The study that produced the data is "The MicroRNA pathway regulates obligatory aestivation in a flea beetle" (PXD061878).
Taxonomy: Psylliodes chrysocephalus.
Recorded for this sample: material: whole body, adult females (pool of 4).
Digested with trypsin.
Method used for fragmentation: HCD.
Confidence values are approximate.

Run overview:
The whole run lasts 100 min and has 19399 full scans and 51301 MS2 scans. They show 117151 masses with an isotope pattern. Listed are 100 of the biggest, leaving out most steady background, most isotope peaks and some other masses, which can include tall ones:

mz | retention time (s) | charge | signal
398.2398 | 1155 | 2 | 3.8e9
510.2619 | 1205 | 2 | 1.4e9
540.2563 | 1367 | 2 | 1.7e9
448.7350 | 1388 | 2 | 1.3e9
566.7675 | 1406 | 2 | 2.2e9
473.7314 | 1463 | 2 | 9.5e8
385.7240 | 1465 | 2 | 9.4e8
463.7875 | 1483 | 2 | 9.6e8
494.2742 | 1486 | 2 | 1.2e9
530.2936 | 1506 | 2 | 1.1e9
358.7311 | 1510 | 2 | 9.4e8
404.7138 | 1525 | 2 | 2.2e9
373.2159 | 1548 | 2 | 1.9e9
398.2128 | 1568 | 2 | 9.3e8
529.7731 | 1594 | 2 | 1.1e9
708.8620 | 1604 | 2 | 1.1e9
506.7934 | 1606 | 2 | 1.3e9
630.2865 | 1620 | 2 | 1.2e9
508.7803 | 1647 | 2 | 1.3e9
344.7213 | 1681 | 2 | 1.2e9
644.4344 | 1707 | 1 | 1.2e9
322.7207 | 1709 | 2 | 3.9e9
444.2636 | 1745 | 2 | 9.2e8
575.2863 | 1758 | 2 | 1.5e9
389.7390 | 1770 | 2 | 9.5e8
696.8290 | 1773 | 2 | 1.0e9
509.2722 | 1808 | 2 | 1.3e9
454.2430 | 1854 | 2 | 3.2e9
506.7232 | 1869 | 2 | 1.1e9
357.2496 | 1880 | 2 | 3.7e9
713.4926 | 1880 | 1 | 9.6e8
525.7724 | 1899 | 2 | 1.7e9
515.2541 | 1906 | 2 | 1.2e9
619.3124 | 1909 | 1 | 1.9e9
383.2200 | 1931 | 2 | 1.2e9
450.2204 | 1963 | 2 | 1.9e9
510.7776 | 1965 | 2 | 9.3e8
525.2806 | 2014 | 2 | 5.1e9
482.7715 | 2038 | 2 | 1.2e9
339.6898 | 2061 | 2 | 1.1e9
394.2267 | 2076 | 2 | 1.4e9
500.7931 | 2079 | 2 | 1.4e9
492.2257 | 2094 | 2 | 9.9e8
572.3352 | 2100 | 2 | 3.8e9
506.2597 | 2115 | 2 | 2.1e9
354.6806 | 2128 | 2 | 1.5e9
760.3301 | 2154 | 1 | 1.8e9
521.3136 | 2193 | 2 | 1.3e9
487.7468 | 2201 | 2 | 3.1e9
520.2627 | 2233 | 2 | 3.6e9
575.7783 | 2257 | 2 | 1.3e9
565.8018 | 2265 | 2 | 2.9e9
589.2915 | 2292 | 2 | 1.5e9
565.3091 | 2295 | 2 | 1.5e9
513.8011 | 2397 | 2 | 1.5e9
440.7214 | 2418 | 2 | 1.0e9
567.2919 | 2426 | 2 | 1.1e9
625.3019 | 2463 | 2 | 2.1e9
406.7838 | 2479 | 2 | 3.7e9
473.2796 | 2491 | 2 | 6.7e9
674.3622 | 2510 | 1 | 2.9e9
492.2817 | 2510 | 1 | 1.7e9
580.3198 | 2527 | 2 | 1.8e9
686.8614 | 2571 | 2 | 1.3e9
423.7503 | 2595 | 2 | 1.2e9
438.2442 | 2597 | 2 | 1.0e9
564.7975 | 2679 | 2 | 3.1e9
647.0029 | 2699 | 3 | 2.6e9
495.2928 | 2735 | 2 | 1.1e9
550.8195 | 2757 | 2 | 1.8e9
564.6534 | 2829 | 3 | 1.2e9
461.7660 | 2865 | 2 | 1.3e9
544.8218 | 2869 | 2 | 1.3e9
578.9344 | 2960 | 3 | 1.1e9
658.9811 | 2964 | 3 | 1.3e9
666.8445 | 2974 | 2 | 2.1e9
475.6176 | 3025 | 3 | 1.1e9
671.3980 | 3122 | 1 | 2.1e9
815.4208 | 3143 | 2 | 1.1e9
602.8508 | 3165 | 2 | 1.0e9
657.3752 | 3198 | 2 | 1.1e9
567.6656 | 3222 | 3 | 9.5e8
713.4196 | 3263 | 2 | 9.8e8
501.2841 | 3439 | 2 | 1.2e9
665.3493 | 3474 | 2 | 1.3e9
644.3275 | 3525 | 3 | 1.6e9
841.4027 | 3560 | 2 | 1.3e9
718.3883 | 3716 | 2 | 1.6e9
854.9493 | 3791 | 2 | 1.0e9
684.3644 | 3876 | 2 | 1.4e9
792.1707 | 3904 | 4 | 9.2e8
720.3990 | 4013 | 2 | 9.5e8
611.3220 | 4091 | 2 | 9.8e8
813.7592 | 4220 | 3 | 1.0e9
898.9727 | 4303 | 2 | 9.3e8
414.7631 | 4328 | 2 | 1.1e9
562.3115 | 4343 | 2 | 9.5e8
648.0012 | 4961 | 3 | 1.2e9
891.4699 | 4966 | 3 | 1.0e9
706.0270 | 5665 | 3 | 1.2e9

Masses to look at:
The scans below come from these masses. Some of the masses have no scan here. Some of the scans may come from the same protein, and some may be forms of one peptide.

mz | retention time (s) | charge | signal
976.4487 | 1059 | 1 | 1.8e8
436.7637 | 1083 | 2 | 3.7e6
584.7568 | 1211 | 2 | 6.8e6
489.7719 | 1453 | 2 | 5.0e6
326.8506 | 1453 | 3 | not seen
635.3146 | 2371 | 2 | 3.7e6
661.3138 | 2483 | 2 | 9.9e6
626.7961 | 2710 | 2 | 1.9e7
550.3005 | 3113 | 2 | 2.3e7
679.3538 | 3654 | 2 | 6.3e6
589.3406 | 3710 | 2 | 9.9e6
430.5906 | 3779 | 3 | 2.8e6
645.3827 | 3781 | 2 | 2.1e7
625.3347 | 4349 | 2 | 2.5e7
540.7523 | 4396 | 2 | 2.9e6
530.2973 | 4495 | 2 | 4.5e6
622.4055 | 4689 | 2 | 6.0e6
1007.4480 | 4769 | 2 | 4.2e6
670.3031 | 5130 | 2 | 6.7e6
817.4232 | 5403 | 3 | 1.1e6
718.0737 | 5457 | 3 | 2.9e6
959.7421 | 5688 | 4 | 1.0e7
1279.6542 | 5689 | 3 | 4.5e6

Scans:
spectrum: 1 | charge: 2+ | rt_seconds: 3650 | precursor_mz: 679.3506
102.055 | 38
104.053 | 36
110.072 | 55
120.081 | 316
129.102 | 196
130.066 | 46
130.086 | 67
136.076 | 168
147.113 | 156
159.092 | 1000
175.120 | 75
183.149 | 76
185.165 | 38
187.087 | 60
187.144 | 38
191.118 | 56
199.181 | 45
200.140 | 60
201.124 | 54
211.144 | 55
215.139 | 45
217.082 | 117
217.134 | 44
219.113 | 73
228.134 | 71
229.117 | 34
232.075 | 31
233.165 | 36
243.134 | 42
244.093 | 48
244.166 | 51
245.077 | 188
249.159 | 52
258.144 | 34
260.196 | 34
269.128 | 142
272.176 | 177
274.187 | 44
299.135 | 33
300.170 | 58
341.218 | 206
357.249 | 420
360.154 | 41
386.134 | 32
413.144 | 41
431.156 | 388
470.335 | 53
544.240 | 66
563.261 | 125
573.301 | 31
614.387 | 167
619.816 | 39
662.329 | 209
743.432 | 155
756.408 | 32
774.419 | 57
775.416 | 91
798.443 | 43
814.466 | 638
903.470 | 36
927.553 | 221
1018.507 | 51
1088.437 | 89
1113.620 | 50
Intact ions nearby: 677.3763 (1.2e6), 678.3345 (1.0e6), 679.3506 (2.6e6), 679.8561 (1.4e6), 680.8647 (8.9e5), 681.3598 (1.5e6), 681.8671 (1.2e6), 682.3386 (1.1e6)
Ranked matches:
1. DEWIAEGSLPIK	confident
Source protein: serine--tRNA ligase (PSYICH_LOCUS1604, A0A9P0CKZ0)
Peak labels: 102.055 is immonium E; 129.102 is y1-H2O; 130.086 is y1-NH3; 147.113 is y1; 159.092 is immonium W; 183.149 is internal LP-CO; 201.124 is internal SL; 211.144 is internal LP; 217.082 is a2; 245.077 is b2; 258.144 is internal GSL; 260.196 is y2; 272.176 is internal WI-CO; 300.170 is internal WI; 357.249 is y3; 413.144 is b3-H2O; 431.156 is b3; 470.335 is y4; 544.240 is b4; 614.387 is y6; 743.432 is y7; 814.466 is y8; 927.553 is y9; 1113.620 is y10

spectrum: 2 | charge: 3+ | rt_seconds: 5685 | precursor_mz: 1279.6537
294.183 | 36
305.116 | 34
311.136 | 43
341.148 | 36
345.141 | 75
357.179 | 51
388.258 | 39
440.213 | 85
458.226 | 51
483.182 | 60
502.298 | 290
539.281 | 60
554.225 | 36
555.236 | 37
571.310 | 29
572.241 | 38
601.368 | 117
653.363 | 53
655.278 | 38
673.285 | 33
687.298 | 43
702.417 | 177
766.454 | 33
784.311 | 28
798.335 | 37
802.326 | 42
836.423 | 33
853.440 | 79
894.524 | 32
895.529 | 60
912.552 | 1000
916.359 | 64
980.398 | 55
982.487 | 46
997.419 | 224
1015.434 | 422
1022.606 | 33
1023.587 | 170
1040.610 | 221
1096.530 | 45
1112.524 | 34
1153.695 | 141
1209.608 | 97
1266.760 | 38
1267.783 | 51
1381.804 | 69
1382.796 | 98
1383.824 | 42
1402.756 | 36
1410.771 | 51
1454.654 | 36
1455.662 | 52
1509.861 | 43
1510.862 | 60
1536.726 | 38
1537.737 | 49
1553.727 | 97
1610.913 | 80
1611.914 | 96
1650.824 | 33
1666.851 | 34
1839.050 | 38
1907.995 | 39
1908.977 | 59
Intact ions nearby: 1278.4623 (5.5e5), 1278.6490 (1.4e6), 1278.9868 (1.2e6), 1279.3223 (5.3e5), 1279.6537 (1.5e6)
Ranked matches:
1. EAQGDATENVPENVVSNIENLTQDLLQPLTVNQIK selected as M+3	likely
2. EAQGDATENVPENVVSNIEN[+0.9840]LTQDLLQPLTVNQIK selected as M+2	unlikely
3. EAQGDATENVPENVVSN[+0.9840]IENLTQDLLQPLTVNQIK selected as M+2	unlikely
Deamidation and a 13C precursor both add about 1 Da.
Source protein: serine--tRNA ligase (PSYICH_LOCUS1604, A0A9P0CKZ0)
Peak labels for the first candidate: 311.136 is b3-H2O; 341.148 is internal PEN; 345.141 is internal TEN; 357.179 is internal NIE; 388.258 is y3; 440.213 is internal ENVP; 458.226 is internal ENLT; 483.182 is b5-H2O; 502.298 is y4; 539.281 is internal PENVV; 554.225 is b6-H2O; 572.241 is b6; 601.368 is y5; 653.363 is internal PLTVNQ; 655.278 is b7-H2O; 673.285 is b7; 702.417 is y6; 784.311 is b8-H2O; 802.326 is b8; 895.529 is y8-NH3; 912.552 is y8; 916.359 is b9; 997.419 is b10-H2O; 1015.434 is b10; 1022.606 is y9-H2O; 1023.587 is y9-NH3; 1040.610 is y9; 1153.695 is y10; 1266.760 is y11; 1381.804 is y12; 1382.796 is y12 isotope; 1454.654 is b14; 1455.662 is b14 isotope; 1509.861 is y13; 1510.862 is y13 isotope; 1553.727 is b15; 1610.913 is y14; 1611.914 is y14 isotope

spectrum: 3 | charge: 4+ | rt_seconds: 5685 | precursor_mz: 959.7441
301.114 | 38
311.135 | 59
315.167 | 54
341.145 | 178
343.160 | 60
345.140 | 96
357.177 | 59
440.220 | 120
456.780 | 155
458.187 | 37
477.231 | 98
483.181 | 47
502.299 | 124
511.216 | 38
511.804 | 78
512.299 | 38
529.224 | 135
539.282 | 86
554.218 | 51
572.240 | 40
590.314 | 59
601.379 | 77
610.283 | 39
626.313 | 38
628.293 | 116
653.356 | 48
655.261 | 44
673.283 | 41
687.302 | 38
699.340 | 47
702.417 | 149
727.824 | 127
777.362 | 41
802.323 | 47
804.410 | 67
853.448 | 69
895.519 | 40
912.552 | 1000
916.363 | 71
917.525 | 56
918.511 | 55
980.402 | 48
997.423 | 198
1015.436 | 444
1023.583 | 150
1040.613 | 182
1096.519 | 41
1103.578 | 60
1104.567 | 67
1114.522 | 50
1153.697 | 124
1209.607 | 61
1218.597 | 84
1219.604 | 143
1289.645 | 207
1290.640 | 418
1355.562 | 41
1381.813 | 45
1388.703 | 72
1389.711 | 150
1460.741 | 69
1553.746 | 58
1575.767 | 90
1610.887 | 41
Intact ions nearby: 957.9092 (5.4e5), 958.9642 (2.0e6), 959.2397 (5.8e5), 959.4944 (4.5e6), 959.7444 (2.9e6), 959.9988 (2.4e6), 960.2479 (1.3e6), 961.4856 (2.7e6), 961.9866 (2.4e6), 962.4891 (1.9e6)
Ranked matches:
1. EAQGDATENVPENVVSNIENLTQDLLQPLTVNQIK selected as M+2	probable
Source protein: serine--tRNA ligase (PSYICH_LOCUS1604, A0A9P0CKZ0)
Peak labels: 301.114 is internal QGD; 311.135 is b3-H2O; 315.167 is internal SNI; 341.145 is internal PEN; 343.160 is internal ENV; 345.140 is internal TEN; 357.177 is internal NIE; 456.780 is y8 2+; 483.181 is b5-H2O; 502.299 is y4; 511.804 is y9-H2O 2+; 512.299 is y9-NH3 2+; 539.282 is internal PENVV; 554.218 is b6-H2O; 626.313 is internal PENVVS; 673.283 is b7; 702.417 is y6; 802.323 is b8; 895.519 is y8-NH3; 912.552 is y8; 916.363 is b9; 997.423 is b10-H2O; 1015.436 is b10; 1023.583 is y9-NH3; 1040.613 is y9; 1153.697 is y10; 1355.562 is b13; 1381.813 is y12

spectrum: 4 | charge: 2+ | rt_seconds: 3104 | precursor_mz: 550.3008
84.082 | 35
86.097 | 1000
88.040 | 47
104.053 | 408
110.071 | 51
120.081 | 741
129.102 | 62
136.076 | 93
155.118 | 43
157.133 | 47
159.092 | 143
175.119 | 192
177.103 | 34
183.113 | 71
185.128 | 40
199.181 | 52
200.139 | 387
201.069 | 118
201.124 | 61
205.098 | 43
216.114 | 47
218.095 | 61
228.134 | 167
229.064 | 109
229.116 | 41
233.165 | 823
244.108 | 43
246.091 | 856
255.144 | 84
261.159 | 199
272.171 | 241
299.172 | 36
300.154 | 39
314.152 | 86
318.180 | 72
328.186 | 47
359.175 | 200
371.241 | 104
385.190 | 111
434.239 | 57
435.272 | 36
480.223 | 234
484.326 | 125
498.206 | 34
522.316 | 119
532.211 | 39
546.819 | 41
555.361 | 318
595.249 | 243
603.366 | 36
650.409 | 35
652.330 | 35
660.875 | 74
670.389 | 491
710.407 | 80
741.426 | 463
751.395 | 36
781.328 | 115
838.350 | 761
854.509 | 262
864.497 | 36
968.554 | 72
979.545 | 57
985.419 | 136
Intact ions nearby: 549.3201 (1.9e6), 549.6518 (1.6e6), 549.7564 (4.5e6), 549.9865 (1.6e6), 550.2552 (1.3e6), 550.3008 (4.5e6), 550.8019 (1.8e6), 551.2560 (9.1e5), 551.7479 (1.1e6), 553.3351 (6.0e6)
Ranked matches:
1. MNLADALVPR	confident
Source protein: cAMP-dependent protein kinase type II regulatory subunit (PSYICH_LOCUS11074, A0A9P0D4J9)
Peak labels: 86.097 is immonium L/I; 88.040 is immonium D; 104.053 is immonium M; 157.133 is internal LA-CO; 175.119 is y1; 185.128 is internal LA; 200.139 is internal NL-CO; 218.095 is a2; 228.134 is internal NL; 229.064 is b2-NH3; 246.091 is b2; 255.144 is y2-NH3; 272.171 is y2; 299.172 is internal NLA; 300.154 is internal LAD; 359.175 is b3; 371.241 is y3; 484.326 is y4; 555.361 is y5; 670.389 is y6; 741.426 is y7; 854.509 is y8; 968.554 is y9
Likely also present: LFGWDSSMR, charge 2, m/z 549.76; its peaks: 261.159 is b2; 318.180 is b3; 480.223 is y4; 595.249 is y5; 781.328 is y6; 838.350 is y7; 985.419 is y8

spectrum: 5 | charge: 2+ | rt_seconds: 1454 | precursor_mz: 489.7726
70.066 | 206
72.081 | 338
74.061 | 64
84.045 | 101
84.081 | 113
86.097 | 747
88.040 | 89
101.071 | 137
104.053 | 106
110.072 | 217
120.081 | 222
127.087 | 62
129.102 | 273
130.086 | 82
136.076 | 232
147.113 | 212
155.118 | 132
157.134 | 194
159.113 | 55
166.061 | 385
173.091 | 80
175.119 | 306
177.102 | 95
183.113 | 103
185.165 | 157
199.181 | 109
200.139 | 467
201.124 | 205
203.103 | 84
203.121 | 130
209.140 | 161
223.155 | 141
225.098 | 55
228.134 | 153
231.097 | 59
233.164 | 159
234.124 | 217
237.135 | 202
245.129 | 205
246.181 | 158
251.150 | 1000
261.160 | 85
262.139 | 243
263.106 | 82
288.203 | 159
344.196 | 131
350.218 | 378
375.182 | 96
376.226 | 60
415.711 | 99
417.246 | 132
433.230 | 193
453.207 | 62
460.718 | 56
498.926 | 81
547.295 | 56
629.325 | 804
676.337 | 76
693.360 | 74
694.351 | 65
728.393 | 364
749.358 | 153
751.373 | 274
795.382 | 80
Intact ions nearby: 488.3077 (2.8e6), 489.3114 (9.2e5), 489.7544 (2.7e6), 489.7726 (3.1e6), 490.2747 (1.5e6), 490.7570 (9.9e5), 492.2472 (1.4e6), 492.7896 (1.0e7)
Ranked matches:
1. IHVPDELR	confident
Source protein: cAMP-dependent protein kinase type II regulatory subunit (PSYICH_LOCUS11074, A0A9P0D4J9)
Peak labels: 70.066 is immonium P; 72.081 is immonium V; 84.045 is immonium E-H2O; 86.097 is immonium L/I; 88.040 is immonium D; 110.072 is immonium H; 175.119 is y1; 209.140 is internal HV-CO; 223.155 is a2; 237.135 is internal HV; 251.150 is b2; 288.203 is y2; 350.218 is b3; 417.246 is y3; 433.230 is y7 2+; 629.325 is y5; 728.393 is y6

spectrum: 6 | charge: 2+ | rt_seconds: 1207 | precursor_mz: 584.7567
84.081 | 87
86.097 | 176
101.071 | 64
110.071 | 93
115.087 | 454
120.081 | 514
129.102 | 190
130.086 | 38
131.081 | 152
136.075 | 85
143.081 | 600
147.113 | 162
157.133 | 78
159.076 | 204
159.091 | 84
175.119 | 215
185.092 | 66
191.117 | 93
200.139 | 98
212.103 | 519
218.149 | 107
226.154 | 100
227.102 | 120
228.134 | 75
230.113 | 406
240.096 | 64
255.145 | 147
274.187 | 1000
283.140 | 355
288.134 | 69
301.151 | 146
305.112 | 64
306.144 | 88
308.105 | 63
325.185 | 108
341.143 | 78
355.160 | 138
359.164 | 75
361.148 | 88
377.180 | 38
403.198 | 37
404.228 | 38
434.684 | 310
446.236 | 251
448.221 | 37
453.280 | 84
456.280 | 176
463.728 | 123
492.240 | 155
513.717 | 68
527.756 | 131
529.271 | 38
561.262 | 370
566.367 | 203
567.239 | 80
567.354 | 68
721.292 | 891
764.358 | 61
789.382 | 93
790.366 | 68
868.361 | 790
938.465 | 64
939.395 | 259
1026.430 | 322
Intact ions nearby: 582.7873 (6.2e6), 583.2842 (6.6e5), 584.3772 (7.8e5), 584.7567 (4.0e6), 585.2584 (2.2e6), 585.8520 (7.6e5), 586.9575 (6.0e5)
Ranked matches:
1. AASAFC[+57.0215]DGDVR	confident
Source protein: cAMP-dependent protein kinase type II regulatory subunit (PSYICH_LOCUS11074, A0A9P0D4J9)
Peak labels: 115.087 is a2; 120.081 is immonium F; 131.081 is internal AS-CO; 143.081 is b2; 159.076 is internal AS; 175.119 is y1; 212.103 is b3-H2O; 230.113 is b3; 274.187 is y2; 283.140 is b4-H2O; 288.134 is internal SAF-H2O; 301.151 is b4; 306.144 is internal SAF; 308.105 is internal FC[+57.0215]; 361.148 is y6 2+; 377.180 is internal ASAF; 434.684 is y7 2+; 446.236 is y4; 448.221 is b5; 513.717 is y9 2+; 561.262 is y5; 721.292 is y6; 868.361 is y7; 939.395 is y8; 1026.430 is y9

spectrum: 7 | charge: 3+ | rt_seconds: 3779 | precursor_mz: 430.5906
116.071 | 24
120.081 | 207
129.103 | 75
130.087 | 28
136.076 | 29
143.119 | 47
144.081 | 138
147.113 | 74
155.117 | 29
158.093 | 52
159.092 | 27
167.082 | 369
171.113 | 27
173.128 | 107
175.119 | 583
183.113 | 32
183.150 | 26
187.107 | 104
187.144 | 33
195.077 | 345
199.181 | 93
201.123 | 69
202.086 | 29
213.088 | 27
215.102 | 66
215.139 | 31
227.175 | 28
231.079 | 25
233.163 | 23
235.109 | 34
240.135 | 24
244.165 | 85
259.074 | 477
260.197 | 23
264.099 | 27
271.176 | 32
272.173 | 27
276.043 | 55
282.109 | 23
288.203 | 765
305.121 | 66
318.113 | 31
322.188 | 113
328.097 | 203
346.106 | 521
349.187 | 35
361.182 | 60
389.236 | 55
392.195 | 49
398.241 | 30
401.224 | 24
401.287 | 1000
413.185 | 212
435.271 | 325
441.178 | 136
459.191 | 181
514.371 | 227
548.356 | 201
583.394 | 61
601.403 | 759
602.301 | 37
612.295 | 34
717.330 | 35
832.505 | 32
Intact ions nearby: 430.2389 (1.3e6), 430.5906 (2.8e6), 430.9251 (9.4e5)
Ranked matches:
1. LSSAVGNILLFR	confident
Source protein: cAMP-dependent protein kinase type II regulatory subunit (PSYICH_LOCUS11074, A0A9P0D4J9)
Peak labels: 120.081 is immonium F; 158.093 is y1-NH3; 173.128 is a2; 175.119 is y1; 183.113 is b2-H2O; 201.123 is b2; 322.188 is y2; 398.241 is internal GNIL; 435.271 is y3; 548.356 is y4; 612.295 is b7-NH3; 832.505 is y7

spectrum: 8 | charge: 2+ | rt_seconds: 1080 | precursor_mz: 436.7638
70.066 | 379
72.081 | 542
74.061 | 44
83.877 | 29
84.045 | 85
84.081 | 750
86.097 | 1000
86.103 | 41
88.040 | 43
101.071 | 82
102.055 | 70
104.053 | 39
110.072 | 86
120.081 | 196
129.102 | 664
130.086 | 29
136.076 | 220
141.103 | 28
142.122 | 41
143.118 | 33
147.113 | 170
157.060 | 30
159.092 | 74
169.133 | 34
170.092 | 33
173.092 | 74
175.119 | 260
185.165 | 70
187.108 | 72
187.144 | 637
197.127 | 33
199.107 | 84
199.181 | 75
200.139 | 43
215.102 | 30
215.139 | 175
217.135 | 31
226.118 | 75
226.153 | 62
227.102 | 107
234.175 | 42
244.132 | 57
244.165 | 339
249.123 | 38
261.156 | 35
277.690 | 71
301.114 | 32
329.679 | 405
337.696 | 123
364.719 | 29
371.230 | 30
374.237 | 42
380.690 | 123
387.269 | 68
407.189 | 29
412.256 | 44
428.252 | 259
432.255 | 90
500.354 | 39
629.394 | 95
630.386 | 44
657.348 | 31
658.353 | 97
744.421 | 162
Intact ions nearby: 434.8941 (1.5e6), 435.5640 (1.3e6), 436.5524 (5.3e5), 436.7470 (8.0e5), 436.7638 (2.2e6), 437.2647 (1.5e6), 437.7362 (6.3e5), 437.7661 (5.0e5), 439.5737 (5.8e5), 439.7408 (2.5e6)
Ranked matches:
1. KDELVIR	confident
Source protein: cAMP-dependent protein kinase type II regulatory subunit (PSYICH_LOCUS11074, A0A9P0D4J9)
Peak labels: 72.081 is immonium V; 84.045 is immonium E-H2O; 84.081 is immonium K-NH3; 86.097 is immonium L/I; 88.040 is immonium D; 102.055 is immonium E; 175.119 is y1; 226.118 is b2-H2O; 227.102 is b2-NH3; 244.132 is b2; 387.269 is y3; 428.252 is prec-NH3 2+; 500.354 is y4; 629.394 is y5; 744.421 is y6

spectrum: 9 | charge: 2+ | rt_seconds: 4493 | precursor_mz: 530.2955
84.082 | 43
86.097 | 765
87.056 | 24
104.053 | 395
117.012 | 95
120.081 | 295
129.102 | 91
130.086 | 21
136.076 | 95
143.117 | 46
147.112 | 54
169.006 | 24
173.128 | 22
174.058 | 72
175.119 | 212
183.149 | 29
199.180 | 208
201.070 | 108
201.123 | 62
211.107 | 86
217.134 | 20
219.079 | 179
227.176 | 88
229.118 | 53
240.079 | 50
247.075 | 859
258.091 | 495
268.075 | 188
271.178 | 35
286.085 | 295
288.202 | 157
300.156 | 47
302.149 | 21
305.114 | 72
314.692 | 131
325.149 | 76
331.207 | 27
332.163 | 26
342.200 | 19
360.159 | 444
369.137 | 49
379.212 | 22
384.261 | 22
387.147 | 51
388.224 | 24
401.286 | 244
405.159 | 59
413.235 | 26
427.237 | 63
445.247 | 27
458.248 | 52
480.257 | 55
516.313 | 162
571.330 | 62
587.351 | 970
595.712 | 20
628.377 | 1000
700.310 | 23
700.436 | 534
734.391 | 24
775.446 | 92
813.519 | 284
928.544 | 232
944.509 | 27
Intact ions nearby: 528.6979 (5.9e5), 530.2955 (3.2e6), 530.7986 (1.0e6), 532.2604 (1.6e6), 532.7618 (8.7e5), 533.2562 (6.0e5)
Ranked matches:
1. MDLIADLLR	confident
Source protein: Protein transport protein Sec24A (PSYICH_LOCUS534, A0A9P0G5F2)
Peak labels: 86.097 is immonium L/I; 104.053 is immonium M; 175.119 is y1; 199.180 is internal LI-CO; 201.123 is internal DL-CO; 219.079 is a2; 227.176 is internal LI; 229.118 is internal DL; 247.075 is b2; 271.178 is y2-NH3; 288.202 is y2; 300.156 is internal IAD; 332.163 is a3; 342.200 is internal DLI; 360.159 is b3; 384.261 is y3-NH3; 401.286 is y3; 516.313 is y4; 587.351 is y5; 700.436 is y6; 813.519 is y7; 928.544 is y8

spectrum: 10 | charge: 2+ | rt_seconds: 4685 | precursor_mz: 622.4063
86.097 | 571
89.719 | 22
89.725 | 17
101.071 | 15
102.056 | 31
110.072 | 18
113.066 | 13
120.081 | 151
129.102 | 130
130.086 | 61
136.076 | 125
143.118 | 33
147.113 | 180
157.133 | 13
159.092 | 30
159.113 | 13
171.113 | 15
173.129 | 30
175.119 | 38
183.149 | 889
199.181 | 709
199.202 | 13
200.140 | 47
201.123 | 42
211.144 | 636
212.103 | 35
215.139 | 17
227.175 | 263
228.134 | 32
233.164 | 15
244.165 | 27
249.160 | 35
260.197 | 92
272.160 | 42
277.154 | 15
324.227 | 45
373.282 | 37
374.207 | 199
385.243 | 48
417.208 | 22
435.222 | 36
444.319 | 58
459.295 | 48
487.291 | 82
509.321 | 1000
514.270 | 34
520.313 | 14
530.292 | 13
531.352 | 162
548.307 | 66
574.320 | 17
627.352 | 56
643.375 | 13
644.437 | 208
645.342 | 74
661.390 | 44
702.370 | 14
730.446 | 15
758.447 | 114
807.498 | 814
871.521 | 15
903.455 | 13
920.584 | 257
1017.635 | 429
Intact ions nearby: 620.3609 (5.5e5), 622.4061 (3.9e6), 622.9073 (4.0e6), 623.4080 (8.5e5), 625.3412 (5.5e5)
Ranked matches:
1. LLPLYISALLK	confident
Source protein: Protein transport protein Sec24A (PSYICH_LOCUS534, A0A9P0G5F2)
Peak labels: 86.097 is immonium L/I; 129.102 is y1-H2O; 130.086 is y1-NH3; 136.076 is immonium Y; 147.113 is y1; 173.129 is internal IS-CO; 183.149 is internal LP-CO; 199.181 is a2; 201.123 is internal IS; 211.144 is internal LP; 227.175 is b2; 249.160 is internal LY-CO; 260.197 is y2; 272.160 is internal ISA; 277.154 is internal LY; 324.227 is b3; 373.282 is y3; 374.207 is internal PLY; 385.243 is internal ISAL; 435.222 is internal YISA; 444.319 is y4; 487.291 is internal LPLY; 509.321 is y9 2+; 531.352 is y5; 574.320 is internal PLYIS; 644.437 is y6; 807.498 is y7; 871.521 is b8; 920.584 is y8; 1017.635 is y9

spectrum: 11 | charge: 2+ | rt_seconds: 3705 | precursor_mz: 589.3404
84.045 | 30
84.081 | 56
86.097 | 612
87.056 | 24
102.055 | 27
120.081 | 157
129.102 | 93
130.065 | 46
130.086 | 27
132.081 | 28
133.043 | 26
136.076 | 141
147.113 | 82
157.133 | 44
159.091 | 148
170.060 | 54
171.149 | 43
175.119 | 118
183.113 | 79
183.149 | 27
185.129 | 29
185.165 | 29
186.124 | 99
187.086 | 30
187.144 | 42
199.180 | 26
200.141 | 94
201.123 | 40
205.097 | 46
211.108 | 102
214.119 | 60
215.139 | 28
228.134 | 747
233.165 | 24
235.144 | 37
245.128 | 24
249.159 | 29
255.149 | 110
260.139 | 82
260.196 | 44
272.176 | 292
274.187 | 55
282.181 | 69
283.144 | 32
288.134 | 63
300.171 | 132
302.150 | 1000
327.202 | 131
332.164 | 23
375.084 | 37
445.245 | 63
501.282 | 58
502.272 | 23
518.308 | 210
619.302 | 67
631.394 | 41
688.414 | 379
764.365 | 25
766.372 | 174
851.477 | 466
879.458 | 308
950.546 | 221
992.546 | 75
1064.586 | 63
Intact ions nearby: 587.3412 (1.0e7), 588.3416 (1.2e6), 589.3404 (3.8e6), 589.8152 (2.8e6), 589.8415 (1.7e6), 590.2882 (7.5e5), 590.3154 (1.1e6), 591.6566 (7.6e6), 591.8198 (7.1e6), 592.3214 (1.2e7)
Ranked matches:
1. INVYGLPFVR	confident
Source protein: Down syndrome cell adhesion molecule-like protein Dscam2 (PSYICH_LOCUS5785, A0A9P0CSR9)
Peak labels: 86.097 is immonium L/I; 87.056 is immonium N; 120.081 is immonium F; 136.076 is immonium Y; 175.119 is y1; 186.124 is internal NV-CO; 200.141 is a2; 211.108 is b2-NH3; 214.119 is internal NV; 228.134 is b2; 245.128 is internal PF; 274.187 is y2; 327.202 is b3; 501.282 is y4-NH3; 518.308 is y4; 631.394 is y5; 688.414 is y6; 851.477 is y7; 950.546 is y8; 1064.586 is y9

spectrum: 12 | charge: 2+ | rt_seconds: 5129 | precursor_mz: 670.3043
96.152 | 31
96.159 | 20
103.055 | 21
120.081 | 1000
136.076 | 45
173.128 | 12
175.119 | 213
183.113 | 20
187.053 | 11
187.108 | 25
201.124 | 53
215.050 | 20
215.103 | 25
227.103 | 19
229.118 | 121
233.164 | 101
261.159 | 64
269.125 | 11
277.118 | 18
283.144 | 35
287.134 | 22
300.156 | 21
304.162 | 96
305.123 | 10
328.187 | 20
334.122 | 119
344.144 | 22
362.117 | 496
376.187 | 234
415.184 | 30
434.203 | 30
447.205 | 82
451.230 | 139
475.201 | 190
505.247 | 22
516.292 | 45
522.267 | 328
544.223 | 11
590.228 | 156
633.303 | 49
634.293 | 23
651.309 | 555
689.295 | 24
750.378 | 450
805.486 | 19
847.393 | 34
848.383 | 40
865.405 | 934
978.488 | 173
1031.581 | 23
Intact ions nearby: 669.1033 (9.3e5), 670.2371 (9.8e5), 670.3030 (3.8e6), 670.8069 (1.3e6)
Ranked matches:
1. C[+39.9949]AFLDVEAFER	likely
Source protein: cAMP-dependent protein kinase type II regulatory subunit (PSYICH_LOCUS11074, A0A9P0D4J9), if the peptide is right
Peak labels: 120.081 is immonium F; 175.119 is y1; 187.053 is a2; 187.108 is internal DV-CO; 201.124 is internal LD-CO; 215.050 is b2; 215.103 is internal DV; 229.118 is internal LD; 233.164 is internal FL-CO; 261.159 is internal FL; 277.118 is internal FE; 287.134 is y2-NH3; 300.156 is internal VEA; 304.162 is y2; 328.187 is internal LDV; 334.122 is a3; 344.144 is internal DVE; 362.117 is b3; 376.187 is internal FLD; 415.184 is internal DVEA; 434.203 is y3-NH3; 447.205 is a4; 451.230 is y3; 475.201 is b4; 522.267 is y4; 590.228 is b5; 633.303 is y5-H2O; 651.309 is y5; 689.295 is b6; 750.378 is y6; 847.393 is y7-H2O; 848.383 is y7-NH3; 865.405 is y7; 978.488 is y8

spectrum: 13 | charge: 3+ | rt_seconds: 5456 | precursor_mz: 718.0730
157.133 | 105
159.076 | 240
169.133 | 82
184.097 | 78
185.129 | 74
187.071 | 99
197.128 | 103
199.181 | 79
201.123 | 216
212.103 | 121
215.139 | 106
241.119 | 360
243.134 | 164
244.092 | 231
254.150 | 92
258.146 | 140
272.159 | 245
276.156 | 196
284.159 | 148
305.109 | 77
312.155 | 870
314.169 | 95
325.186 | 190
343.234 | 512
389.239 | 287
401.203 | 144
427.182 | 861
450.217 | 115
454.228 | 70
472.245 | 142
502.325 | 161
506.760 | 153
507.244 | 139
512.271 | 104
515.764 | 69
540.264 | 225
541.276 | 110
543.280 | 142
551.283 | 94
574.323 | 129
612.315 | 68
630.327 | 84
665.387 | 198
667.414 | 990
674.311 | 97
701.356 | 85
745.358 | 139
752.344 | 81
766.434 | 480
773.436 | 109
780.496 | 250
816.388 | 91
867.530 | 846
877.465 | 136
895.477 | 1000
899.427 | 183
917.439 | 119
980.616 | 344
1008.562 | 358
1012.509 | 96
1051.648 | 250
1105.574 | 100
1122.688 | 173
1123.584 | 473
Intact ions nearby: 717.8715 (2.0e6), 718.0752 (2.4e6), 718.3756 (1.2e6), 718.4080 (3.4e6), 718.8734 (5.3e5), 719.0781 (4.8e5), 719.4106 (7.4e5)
Ranked matches:
1. SALEAAMAATLAAISLPNLPVK	confident
Source protein: Pre-mRNA-processing factor 40 homolog A (PSYICH_LOCUS11994, A0A9P0DA59)
Peak labels: 159.076 is b2; 254.150 is b3-H2O; 272.159 is b3; 314.169 is internal ALE; 325.186 is internal LPN; 343.234 is y3; 401.203 is b4; 454.228 is b5-H2O; 472.245 is b5; 543.280 is b6; 665.387 is y20 3+; 667.414 is y6; 674.311 is b7; 745.358 is b8; 780.496 is y7; 816.388 is b9; 867.530 is y8; 899.427 is b10-H2O; 917.439 is b10; 980.616 is y9; 1012.509 is b11-H2O; 1051.648 is y10; 1122.688 is y11

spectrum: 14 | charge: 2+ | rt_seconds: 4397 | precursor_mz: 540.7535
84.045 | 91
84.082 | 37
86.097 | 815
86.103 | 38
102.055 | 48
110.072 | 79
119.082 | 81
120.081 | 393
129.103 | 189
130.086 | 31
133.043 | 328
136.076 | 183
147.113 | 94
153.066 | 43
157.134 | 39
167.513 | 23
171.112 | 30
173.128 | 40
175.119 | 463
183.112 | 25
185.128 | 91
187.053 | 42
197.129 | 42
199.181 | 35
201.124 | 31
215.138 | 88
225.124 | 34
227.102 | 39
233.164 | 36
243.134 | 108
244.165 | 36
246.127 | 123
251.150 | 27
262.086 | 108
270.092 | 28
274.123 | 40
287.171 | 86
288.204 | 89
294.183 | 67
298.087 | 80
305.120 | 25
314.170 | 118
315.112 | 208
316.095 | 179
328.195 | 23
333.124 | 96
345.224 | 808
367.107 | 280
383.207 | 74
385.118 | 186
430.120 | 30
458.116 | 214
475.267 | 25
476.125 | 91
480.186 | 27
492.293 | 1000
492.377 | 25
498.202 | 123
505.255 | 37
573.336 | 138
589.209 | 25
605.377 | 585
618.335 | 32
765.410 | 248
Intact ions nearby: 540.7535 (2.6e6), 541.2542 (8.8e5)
Ranked matches:
1. C[+39.9949]ATC[+57.0215]LFGIR	likely
Source protein: Nudix hydrolase domain-containing protein (PSYICH_LOCUS15711, A0A9P0DF76), if the peptide is right
Peak labels: 86.097 is immonium L/I; 120.081 is immonium F; 133.043 is immonium C(cam); 171.112 is internal GI; 175.119 is y1; 187.053 is a2; 246.127 is internal C[+57.0215]L-CO; 262.086 is internal TC[+57.0215]; 274.123 is internal C[+57.0215]L; 288.204 is y2; 298.087 is b3-H2O; 315.112 is internal ATC[+57.0215]-H2O; 316.095 is b3; 328.195 is y3-NH3; 333.124 is internal ATC[+57.0215]; 345.224 is y3; 383.207 is y6 2+; 458.116 is b4-H2O; 475.267 is y4-NH3; 476.125 is b4; 492.293 is y4; 589.209 is b5; 605.377 is y5; 765.410 is y6

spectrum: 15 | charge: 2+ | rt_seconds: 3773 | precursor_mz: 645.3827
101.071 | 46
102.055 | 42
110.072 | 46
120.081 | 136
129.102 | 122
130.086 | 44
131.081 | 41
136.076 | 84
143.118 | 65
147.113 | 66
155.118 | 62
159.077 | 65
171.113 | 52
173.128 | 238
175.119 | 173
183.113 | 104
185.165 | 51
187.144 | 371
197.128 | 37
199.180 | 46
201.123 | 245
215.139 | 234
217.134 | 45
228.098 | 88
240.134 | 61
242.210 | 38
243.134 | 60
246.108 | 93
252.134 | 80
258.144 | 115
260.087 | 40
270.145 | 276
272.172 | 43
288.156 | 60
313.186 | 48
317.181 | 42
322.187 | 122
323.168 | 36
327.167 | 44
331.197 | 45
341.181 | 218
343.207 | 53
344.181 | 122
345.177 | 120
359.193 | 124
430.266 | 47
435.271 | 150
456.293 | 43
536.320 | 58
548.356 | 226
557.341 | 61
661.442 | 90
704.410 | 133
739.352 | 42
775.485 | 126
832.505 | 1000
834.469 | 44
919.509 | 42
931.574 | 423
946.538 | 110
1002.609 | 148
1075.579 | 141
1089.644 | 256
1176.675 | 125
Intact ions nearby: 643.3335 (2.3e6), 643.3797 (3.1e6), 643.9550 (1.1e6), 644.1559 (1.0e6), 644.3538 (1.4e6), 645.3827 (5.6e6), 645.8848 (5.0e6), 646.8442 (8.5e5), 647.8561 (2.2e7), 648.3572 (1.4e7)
Same neutral mass as scan 7, at another charge and at about the same time. Recurring here: that scan's b2, y1, y2, y3, y4 and y7.
Ranked matches:
1. LSSAVGNILLFR	confident
Source protein: cAMP-dependent protein kinase type II regulatory subunit (PSYICH_LOCUS11074, A0A9P0D4J9)
Peak labels: 120.081 is immonium F; 131.081 is internal SA-CO; 143.118 is internal AV-CO; 159.077 is internal SA; 171.113 is internal AV; 173.128 is a2; 175.119 is y1; 183.113 is b2-H2O; 201.123 is b2; 228.098 is internal SSA-H2O; 240.134 is internal SAV-H2O; 246.108 is internal SSA; 258.144 is internal SAV; 270.145 is b3-H2O; 288.156 is b3; 322.187 is y2; 331.197 is a4; 341.181 is b4-H2O; 345.177 is internal SSAV; 359.193 is b4; 435.271 is y3; 536.320 is y10-H2O 2+; 548.356 is y4; 661.442 is y5; 775.485 is y6; 832.505 is y7; 931.574 is y8; 1002.609 is y9; 1089.644 is y10; 1176.675 is y11

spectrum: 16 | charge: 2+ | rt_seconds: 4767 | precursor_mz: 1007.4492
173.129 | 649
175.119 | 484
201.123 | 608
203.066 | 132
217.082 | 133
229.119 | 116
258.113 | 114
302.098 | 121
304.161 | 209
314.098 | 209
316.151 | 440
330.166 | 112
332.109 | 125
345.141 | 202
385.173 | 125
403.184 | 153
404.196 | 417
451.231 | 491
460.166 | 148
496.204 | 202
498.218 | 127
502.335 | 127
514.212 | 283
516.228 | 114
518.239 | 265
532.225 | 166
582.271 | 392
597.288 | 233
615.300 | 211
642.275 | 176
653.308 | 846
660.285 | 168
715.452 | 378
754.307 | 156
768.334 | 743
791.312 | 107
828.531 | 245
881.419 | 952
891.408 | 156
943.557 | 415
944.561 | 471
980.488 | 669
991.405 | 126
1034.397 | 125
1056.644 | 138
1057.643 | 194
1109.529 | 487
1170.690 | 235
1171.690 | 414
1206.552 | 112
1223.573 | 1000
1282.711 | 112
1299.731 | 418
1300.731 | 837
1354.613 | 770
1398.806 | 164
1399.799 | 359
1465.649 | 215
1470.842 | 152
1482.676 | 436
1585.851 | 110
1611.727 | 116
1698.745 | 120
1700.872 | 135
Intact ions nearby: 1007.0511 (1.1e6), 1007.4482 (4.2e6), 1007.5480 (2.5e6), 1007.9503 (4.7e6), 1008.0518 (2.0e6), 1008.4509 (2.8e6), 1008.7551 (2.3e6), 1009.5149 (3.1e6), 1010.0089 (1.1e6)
Ranked matches:
1. SLDSEQMNEVLDAMFER	confident
Source protein: cAMP-dependent protein kinase type II regulatory subunit (PSYICH_LOCUS11074, A0A9P0D4J9)
Peak labels: 173.129 is a2; 175.119 is y1; 201.123 is b2; 203.066 is internal DS; 217.082 is internal SE; 229.119 is internal LD; 304.161 is y2; 314.098 is internal DSE-H2O; 316.151 is b3; 332.109 is internal DSE; 345.141 is internal SEQ; 385.173 is b4-H2O; 403.184 is b4; 451.231 is y3; 460.166 is internal DSEQ; 514.212 is b5-H2O; 532.225 is b5; 582.271 is y4; 642.275 is b6-H2O; 653.308 is y5; 660.285 is b6; 768.334 is y6; 881.419 is y7; 980.488 is y8; 1109.529 is y9; 1206.552 is y10-NH3; 1223.573 is y10; 1354.613 is y11; 1465.649 is y12-NH3; 1482.676 is y12; 1611.727 is y13; 1698.745 is y14

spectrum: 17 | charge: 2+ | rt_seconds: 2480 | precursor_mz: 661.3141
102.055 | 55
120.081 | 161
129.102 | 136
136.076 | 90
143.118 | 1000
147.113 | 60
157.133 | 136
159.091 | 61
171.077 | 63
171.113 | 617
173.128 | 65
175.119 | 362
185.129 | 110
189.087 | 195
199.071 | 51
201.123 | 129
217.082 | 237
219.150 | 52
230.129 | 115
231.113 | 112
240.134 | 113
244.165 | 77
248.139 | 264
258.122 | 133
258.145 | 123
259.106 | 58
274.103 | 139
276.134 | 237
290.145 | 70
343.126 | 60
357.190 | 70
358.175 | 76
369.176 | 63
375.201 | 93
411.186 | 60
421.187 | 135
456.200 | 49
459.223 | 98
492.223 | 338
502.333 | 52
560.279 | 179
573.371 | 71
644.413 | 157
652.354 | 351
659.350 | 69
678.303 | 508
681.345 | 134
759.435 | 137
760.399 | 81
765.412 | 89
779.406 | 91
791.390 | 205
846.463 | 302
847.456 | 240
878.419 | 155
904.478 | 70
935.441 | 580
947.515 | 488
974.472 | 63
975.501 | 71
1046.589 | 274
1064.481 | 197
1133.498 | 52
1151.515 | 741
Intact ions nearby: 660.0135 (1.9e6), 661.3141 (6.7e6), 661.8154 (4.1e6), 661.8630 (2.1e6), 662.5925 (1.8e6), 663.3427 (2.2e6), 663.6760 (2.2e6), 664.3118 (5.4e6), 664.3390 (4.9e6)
Ranked matches:
1. AVSEGSLWAMDR	confident
Source protein: cAMP-dependent protein kinase type II regulatory subunit (PSYICH_LOCUS11074, A0A9P0D4J9)
Peak labels: 102.055 is immonium E; 143.118 is a2; 159.091 is immonium W; 171.113 is b2; 173.128 is internal SL-CO; 175.119 is y1; 189.087 is internal SE-CO; 199.071 is internal SE-H2O; 201.123 is internal SL; 217.082 is internal SE; 230.129 is internal WA-CO; 240.134 is b3-H2O; 258.122 is internal WA; 258.145 is b3; 274.103 is internal SEG; 290.145 is y2; 369.176 is b4-H2O; 421.187 is y3; 459.223 is y8-H2O 2+; 492.223 is y4; 678.303 is y5; 791.390 is y6; 878.419 is y7; 935.441 is y8; 1064.481 is y9; 1133.498 is y10-H2O; 1151.515 is y10
Likely also present: QFVTSDAATIIR, charge 2, m/z 661.36; its peaks: 276.134 is b2; 375.201 is b3; 502.333 is y4; 573.371 is y5; 644.413 is y6; 759.435 is y7; 846.463 is y8; 947.515 is y9; 1046.589 is y10

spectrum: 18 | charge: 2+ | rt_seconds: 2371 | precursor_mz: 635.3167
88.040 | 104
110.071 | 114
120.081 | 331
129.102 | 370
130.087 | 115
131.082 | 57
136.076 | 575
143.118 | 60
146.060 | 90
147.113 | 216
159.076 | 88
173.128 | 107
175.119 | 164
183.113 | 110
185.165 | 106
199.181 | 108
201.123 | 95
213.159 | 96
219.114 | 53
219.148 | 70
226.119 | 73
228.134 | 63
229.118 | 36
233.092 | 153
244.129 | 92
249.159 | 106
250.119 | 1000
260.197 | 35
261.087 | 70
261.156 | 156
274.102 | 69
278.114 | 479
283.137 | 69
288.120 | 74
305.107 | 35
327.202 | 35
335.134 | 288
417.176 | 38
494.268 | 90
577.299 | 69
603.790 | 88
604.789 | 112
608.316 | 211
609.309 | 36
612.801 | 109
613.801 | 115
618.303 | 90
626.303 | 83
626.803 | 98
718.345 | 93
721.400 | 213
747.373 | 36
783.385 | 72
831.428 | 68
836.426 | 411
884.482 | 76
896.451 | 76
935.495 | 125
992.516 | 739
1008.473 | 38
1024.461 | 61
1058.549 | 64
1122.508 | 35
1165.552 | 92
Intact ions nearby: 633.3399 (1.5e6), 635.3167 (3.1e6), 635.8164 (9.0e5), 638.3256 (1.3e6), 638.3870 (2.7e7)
Ranked matches:
1. NYGVDINGYVR	confident
Source protein: Nudix hydrolase domain-containing protein (PSYICH_LOCUS15711, A0A9P0DF76)
Peak labels: 88.040 is immonium D; 136.076 is immonium Y; 175.119 is y1; 201.123 is internal DI-CO; 228.134 is internal IN; 229.118 is internal DI; 250.119 is a2; 261.087 is b2-NH3; 278.114 is b2; 335.134 is b3; 417.176 is b4-NH3; 494.268 is y4; 608.316 is y5; 626.303 is prec-H2O 2+; 626.803 is prec-NH3 2+; 721.400 is y6; 836.426 is y7; 935.495 is y8; 992.516 is y9

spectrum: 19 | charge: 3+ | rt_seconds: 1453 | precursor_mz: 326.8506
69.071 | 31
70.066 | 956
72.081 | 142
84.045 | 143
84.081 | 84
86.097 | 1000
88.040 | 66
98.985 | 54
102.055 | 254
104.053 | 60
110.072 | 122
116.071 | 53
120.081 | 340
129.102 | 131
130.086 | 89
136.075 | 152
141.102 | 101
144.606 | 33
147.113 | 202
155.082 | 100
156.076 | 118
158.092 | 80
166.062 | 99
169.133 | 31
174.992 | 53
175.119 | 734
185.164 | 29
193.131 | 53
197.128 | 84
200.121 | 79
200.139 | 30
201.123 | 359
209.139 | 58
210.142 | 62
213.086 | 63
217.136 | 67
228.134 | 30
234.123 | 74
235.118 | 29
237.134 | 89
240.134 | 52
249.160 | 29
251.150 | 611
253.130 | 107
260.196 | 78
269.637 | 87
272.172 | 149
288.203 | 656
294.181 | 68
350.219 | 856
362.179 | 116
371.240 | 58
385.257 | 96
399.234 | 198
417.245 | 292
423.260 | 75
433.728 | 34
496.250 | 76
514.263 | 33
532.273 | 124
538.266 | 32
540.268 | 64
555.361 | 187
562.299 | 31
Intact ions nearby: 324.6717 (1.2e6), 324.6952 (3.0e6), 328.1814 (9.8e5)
Same neutral mass as scan 5, in a different charge state and at about the same time. Recurring here: that scan's b2, b3, y1, y2 and y3.
Ranked matches:
1. IHVPDELR	confident
Source protein: cAMP-dependent protein kinase type II regulatory subunit (PSYICH_LOCUS11074, A0A9P0D4J9)
Peak labels: 70.066 is immonium P; 72.081 is immonium V; 84.045 is immonium E-H2O; 86.097 is immonium L/I; 88.040 is immonium D; 102.055 is immonium E; 110.072 is immonium H; 144.606 is y2 2+; 158.092 is y1-NH3; 169.133 is internal VP-CO; 175.119 is y1; 197.128 is internal VP; 200.121 is y3-H2O 2+; 209.139 is internal HV-CO; 213.086 is internal PD; 237.134 is internal HV; 251.150 is b2; 288.203 is y2; 350.219 is b3; 399.234 is y3-H2O; 417.245 is y3; 514.263 is y4-H2O; 532.273 is y4; 562.299 is b5

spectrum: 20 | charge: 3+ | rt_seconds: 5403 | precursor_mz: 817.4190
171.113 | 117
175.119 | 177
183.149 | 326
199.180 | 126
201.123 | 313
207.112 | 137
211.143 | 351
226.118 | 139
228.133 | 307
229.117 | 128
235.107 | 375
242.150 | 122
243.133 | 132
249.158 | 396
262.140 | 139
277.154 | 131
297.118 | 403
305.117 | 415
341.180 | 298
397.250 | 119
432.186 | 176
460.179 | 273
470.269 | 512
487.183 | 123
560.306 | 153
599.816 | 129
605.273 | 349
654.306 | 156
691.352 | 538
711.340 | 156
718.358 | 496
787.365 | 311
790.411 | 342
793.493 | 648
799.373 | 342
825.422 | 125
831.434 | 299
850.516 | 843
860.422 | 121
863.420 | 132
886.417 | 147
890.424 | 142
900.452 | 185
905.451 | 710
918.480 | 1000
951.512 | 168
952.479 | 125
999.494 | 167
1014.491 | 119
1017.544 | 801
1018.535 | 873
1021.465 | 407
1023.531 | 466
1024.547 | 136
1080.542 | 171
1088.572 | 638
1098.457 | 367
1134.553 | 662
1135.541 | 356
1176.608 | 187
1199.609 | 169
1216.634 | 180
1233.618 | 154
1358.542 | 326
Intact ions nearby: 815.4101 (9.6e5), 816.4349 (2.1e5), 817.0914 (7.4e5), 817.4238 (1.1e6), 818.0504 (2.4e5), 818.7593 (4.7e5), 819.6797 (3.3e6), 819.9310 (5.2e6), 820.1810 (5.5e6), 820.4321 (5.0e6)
Ranked matches:
1. FSPDKVDTMIVQAVSLLDDLDK selected as M+1	probable
Source protein: Nucleolar protein 58 (PSYICH_LOCUS3158, A0A9P0CII8)
Peak labels: 207.112 is a2; 235.107 is b2; 262.140 is y2; 341.180 is internal PDK; 599.816 is y11-H2O 2+; 605.273 is y5; 718.358 is y6; 831.434 is y7; 890.424 is b8; 900.452 is y8-H2O; 918.480 is y8; 1017.544 is y9; 1021.465 is b9; 1088.572 is y10; 1134.553 is b10; 1199.609 is y11-NH3; 1216.634 is y11; 1233.618 is b11

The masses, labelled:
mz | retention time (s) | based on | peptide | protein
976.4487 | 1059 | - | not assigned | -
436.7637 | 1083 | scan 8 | KDELVIR | cAMP-dependent protein kinase type II regulatory subunit (A0A9P0D4J9)
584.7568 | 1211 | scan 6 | AASAFC[+57.0215]DGDVR | cAMP-dependent protein kinase type II regulatory subunit (A0A9P0D4J9)
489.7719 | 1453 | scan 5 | IHVPDELR | cAMP-dependent protein kinase type II regulatory subunit (A0A9P0D4J9)
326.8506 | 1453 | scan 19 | IHVPDELR | cAMP-dependent protein kinase type II regulatory subunit (A0A9P0D4J9)
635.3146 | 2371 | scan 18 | NYGVDINGYVR | Nudix hydrolase domain-containing protein (A0A9P0DF76)
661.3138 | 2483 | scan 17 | AVSEGSLWAMDR | cAMP-dependent protein kinase type II regulatory subunit (A0A9P0D4J9)
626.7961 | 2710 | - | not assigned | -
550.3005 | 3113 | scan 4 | MNLADALVPR | cAMP-dependent protein kinase type II regulatory subunit (A0A9P0D4J9)
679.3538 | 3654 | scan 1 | DEWIAEGSLPIK | serine--tRNA ligase (A0A9P0CKZ0)
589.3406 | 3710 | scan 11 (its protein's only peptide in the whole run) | INVYGLPFVR | Down syndrome cell adhesion molecule-like protein Dscam2 (A0A9P0CSR9) (rests on one peptide)
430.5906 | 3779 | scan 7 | LSSAVGNILLFR | cAMP-dependent protein kinase type II regulatory subunit (A0A9P0D4J9)
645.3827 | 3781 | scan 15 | LSSAVGNILLFR | cAMP-dependent protein kinase type II regulatory subunit (A0A9P0D4J9)
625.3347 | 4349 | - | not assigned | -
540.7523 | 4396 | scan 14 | C[+39.9949]ATC[+57.0215]LFGIR (uncertain) | Nudix hydrolase domain-containing protein (A0A9P0DF76), if the peptide is right
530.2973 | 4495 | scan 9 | MDLIADLLR | Protein transport protein Sec24A (A0A9P0G5F2)
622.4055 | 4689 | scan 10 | LLPLYISALLK | Protein transport protein Sec24A (A0A9P0G5F2)
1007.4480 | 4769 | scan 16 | SLDSEQMNEVLDAMFER | cAMP-dependent protein kinase type II regulatory subunit (A0A9P0D4J9)
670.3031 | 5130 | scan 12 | C[+39.9949]AFLDVEAFER (uncertain) | cAMP-dependent protein kinase type II regulatory subunit (A0A9P0D4J9), if the peptide is right
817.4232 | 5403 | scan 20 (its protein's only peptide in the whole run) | FSPDKVDTMIVQAVSLLDDLDK selected as M+1 | Nucleolar protein 58 (A0A9P0CII8) (rests on one peptide)
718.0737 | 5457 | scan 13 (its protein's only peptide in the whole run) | SALEAAMAATLAAISLPNLPVK | Pre-mRNA-processing factor 40 homolog A (A0A9P0DA59) (rests on one peptide)
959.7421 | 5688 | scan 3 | EAQGDATENVPENVVSNIENLTQDLLQPLTVNQIK selected as M+2 | serine--tRNA ligase (A0A9P0CKZ0)
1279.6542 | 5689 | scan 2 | EAQGDATENVPENVVSNIENLTQDLLQPLTVNQIK selected as M+3 (uncertain) | serine--tRNA ligase (A0A9P0CKZ0)

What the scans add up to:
- Scans 1, 2 and 3: 2 peptides of serine--tRNA ligase (PSYICH_LOCUS1604, A0A9P0CKZ0). These scans cover residues 72-106 and 283-294 of its 500 residues.
- Scans 4, 5, 6, 7, 8, 15, 16, 17 and 19: 7 peptides of cAMP-dependent protein kinase type II regulatory subunit (PSYICH_LOCUS11074, A0A9P0D4J9). These scans cover residues 10-17, 123-151, 155-161, 218-229, 266-275 and 336-346 of its 391 residues. Scan 12 may belong here too.
- Scans 9 and 10: 2 peptides of Protein transport protein Sec24A (PSYICH_LOCUS534, A0A9P0G5F2). These scans cover residues 693-701 and 999-1009 of its 1194 residues.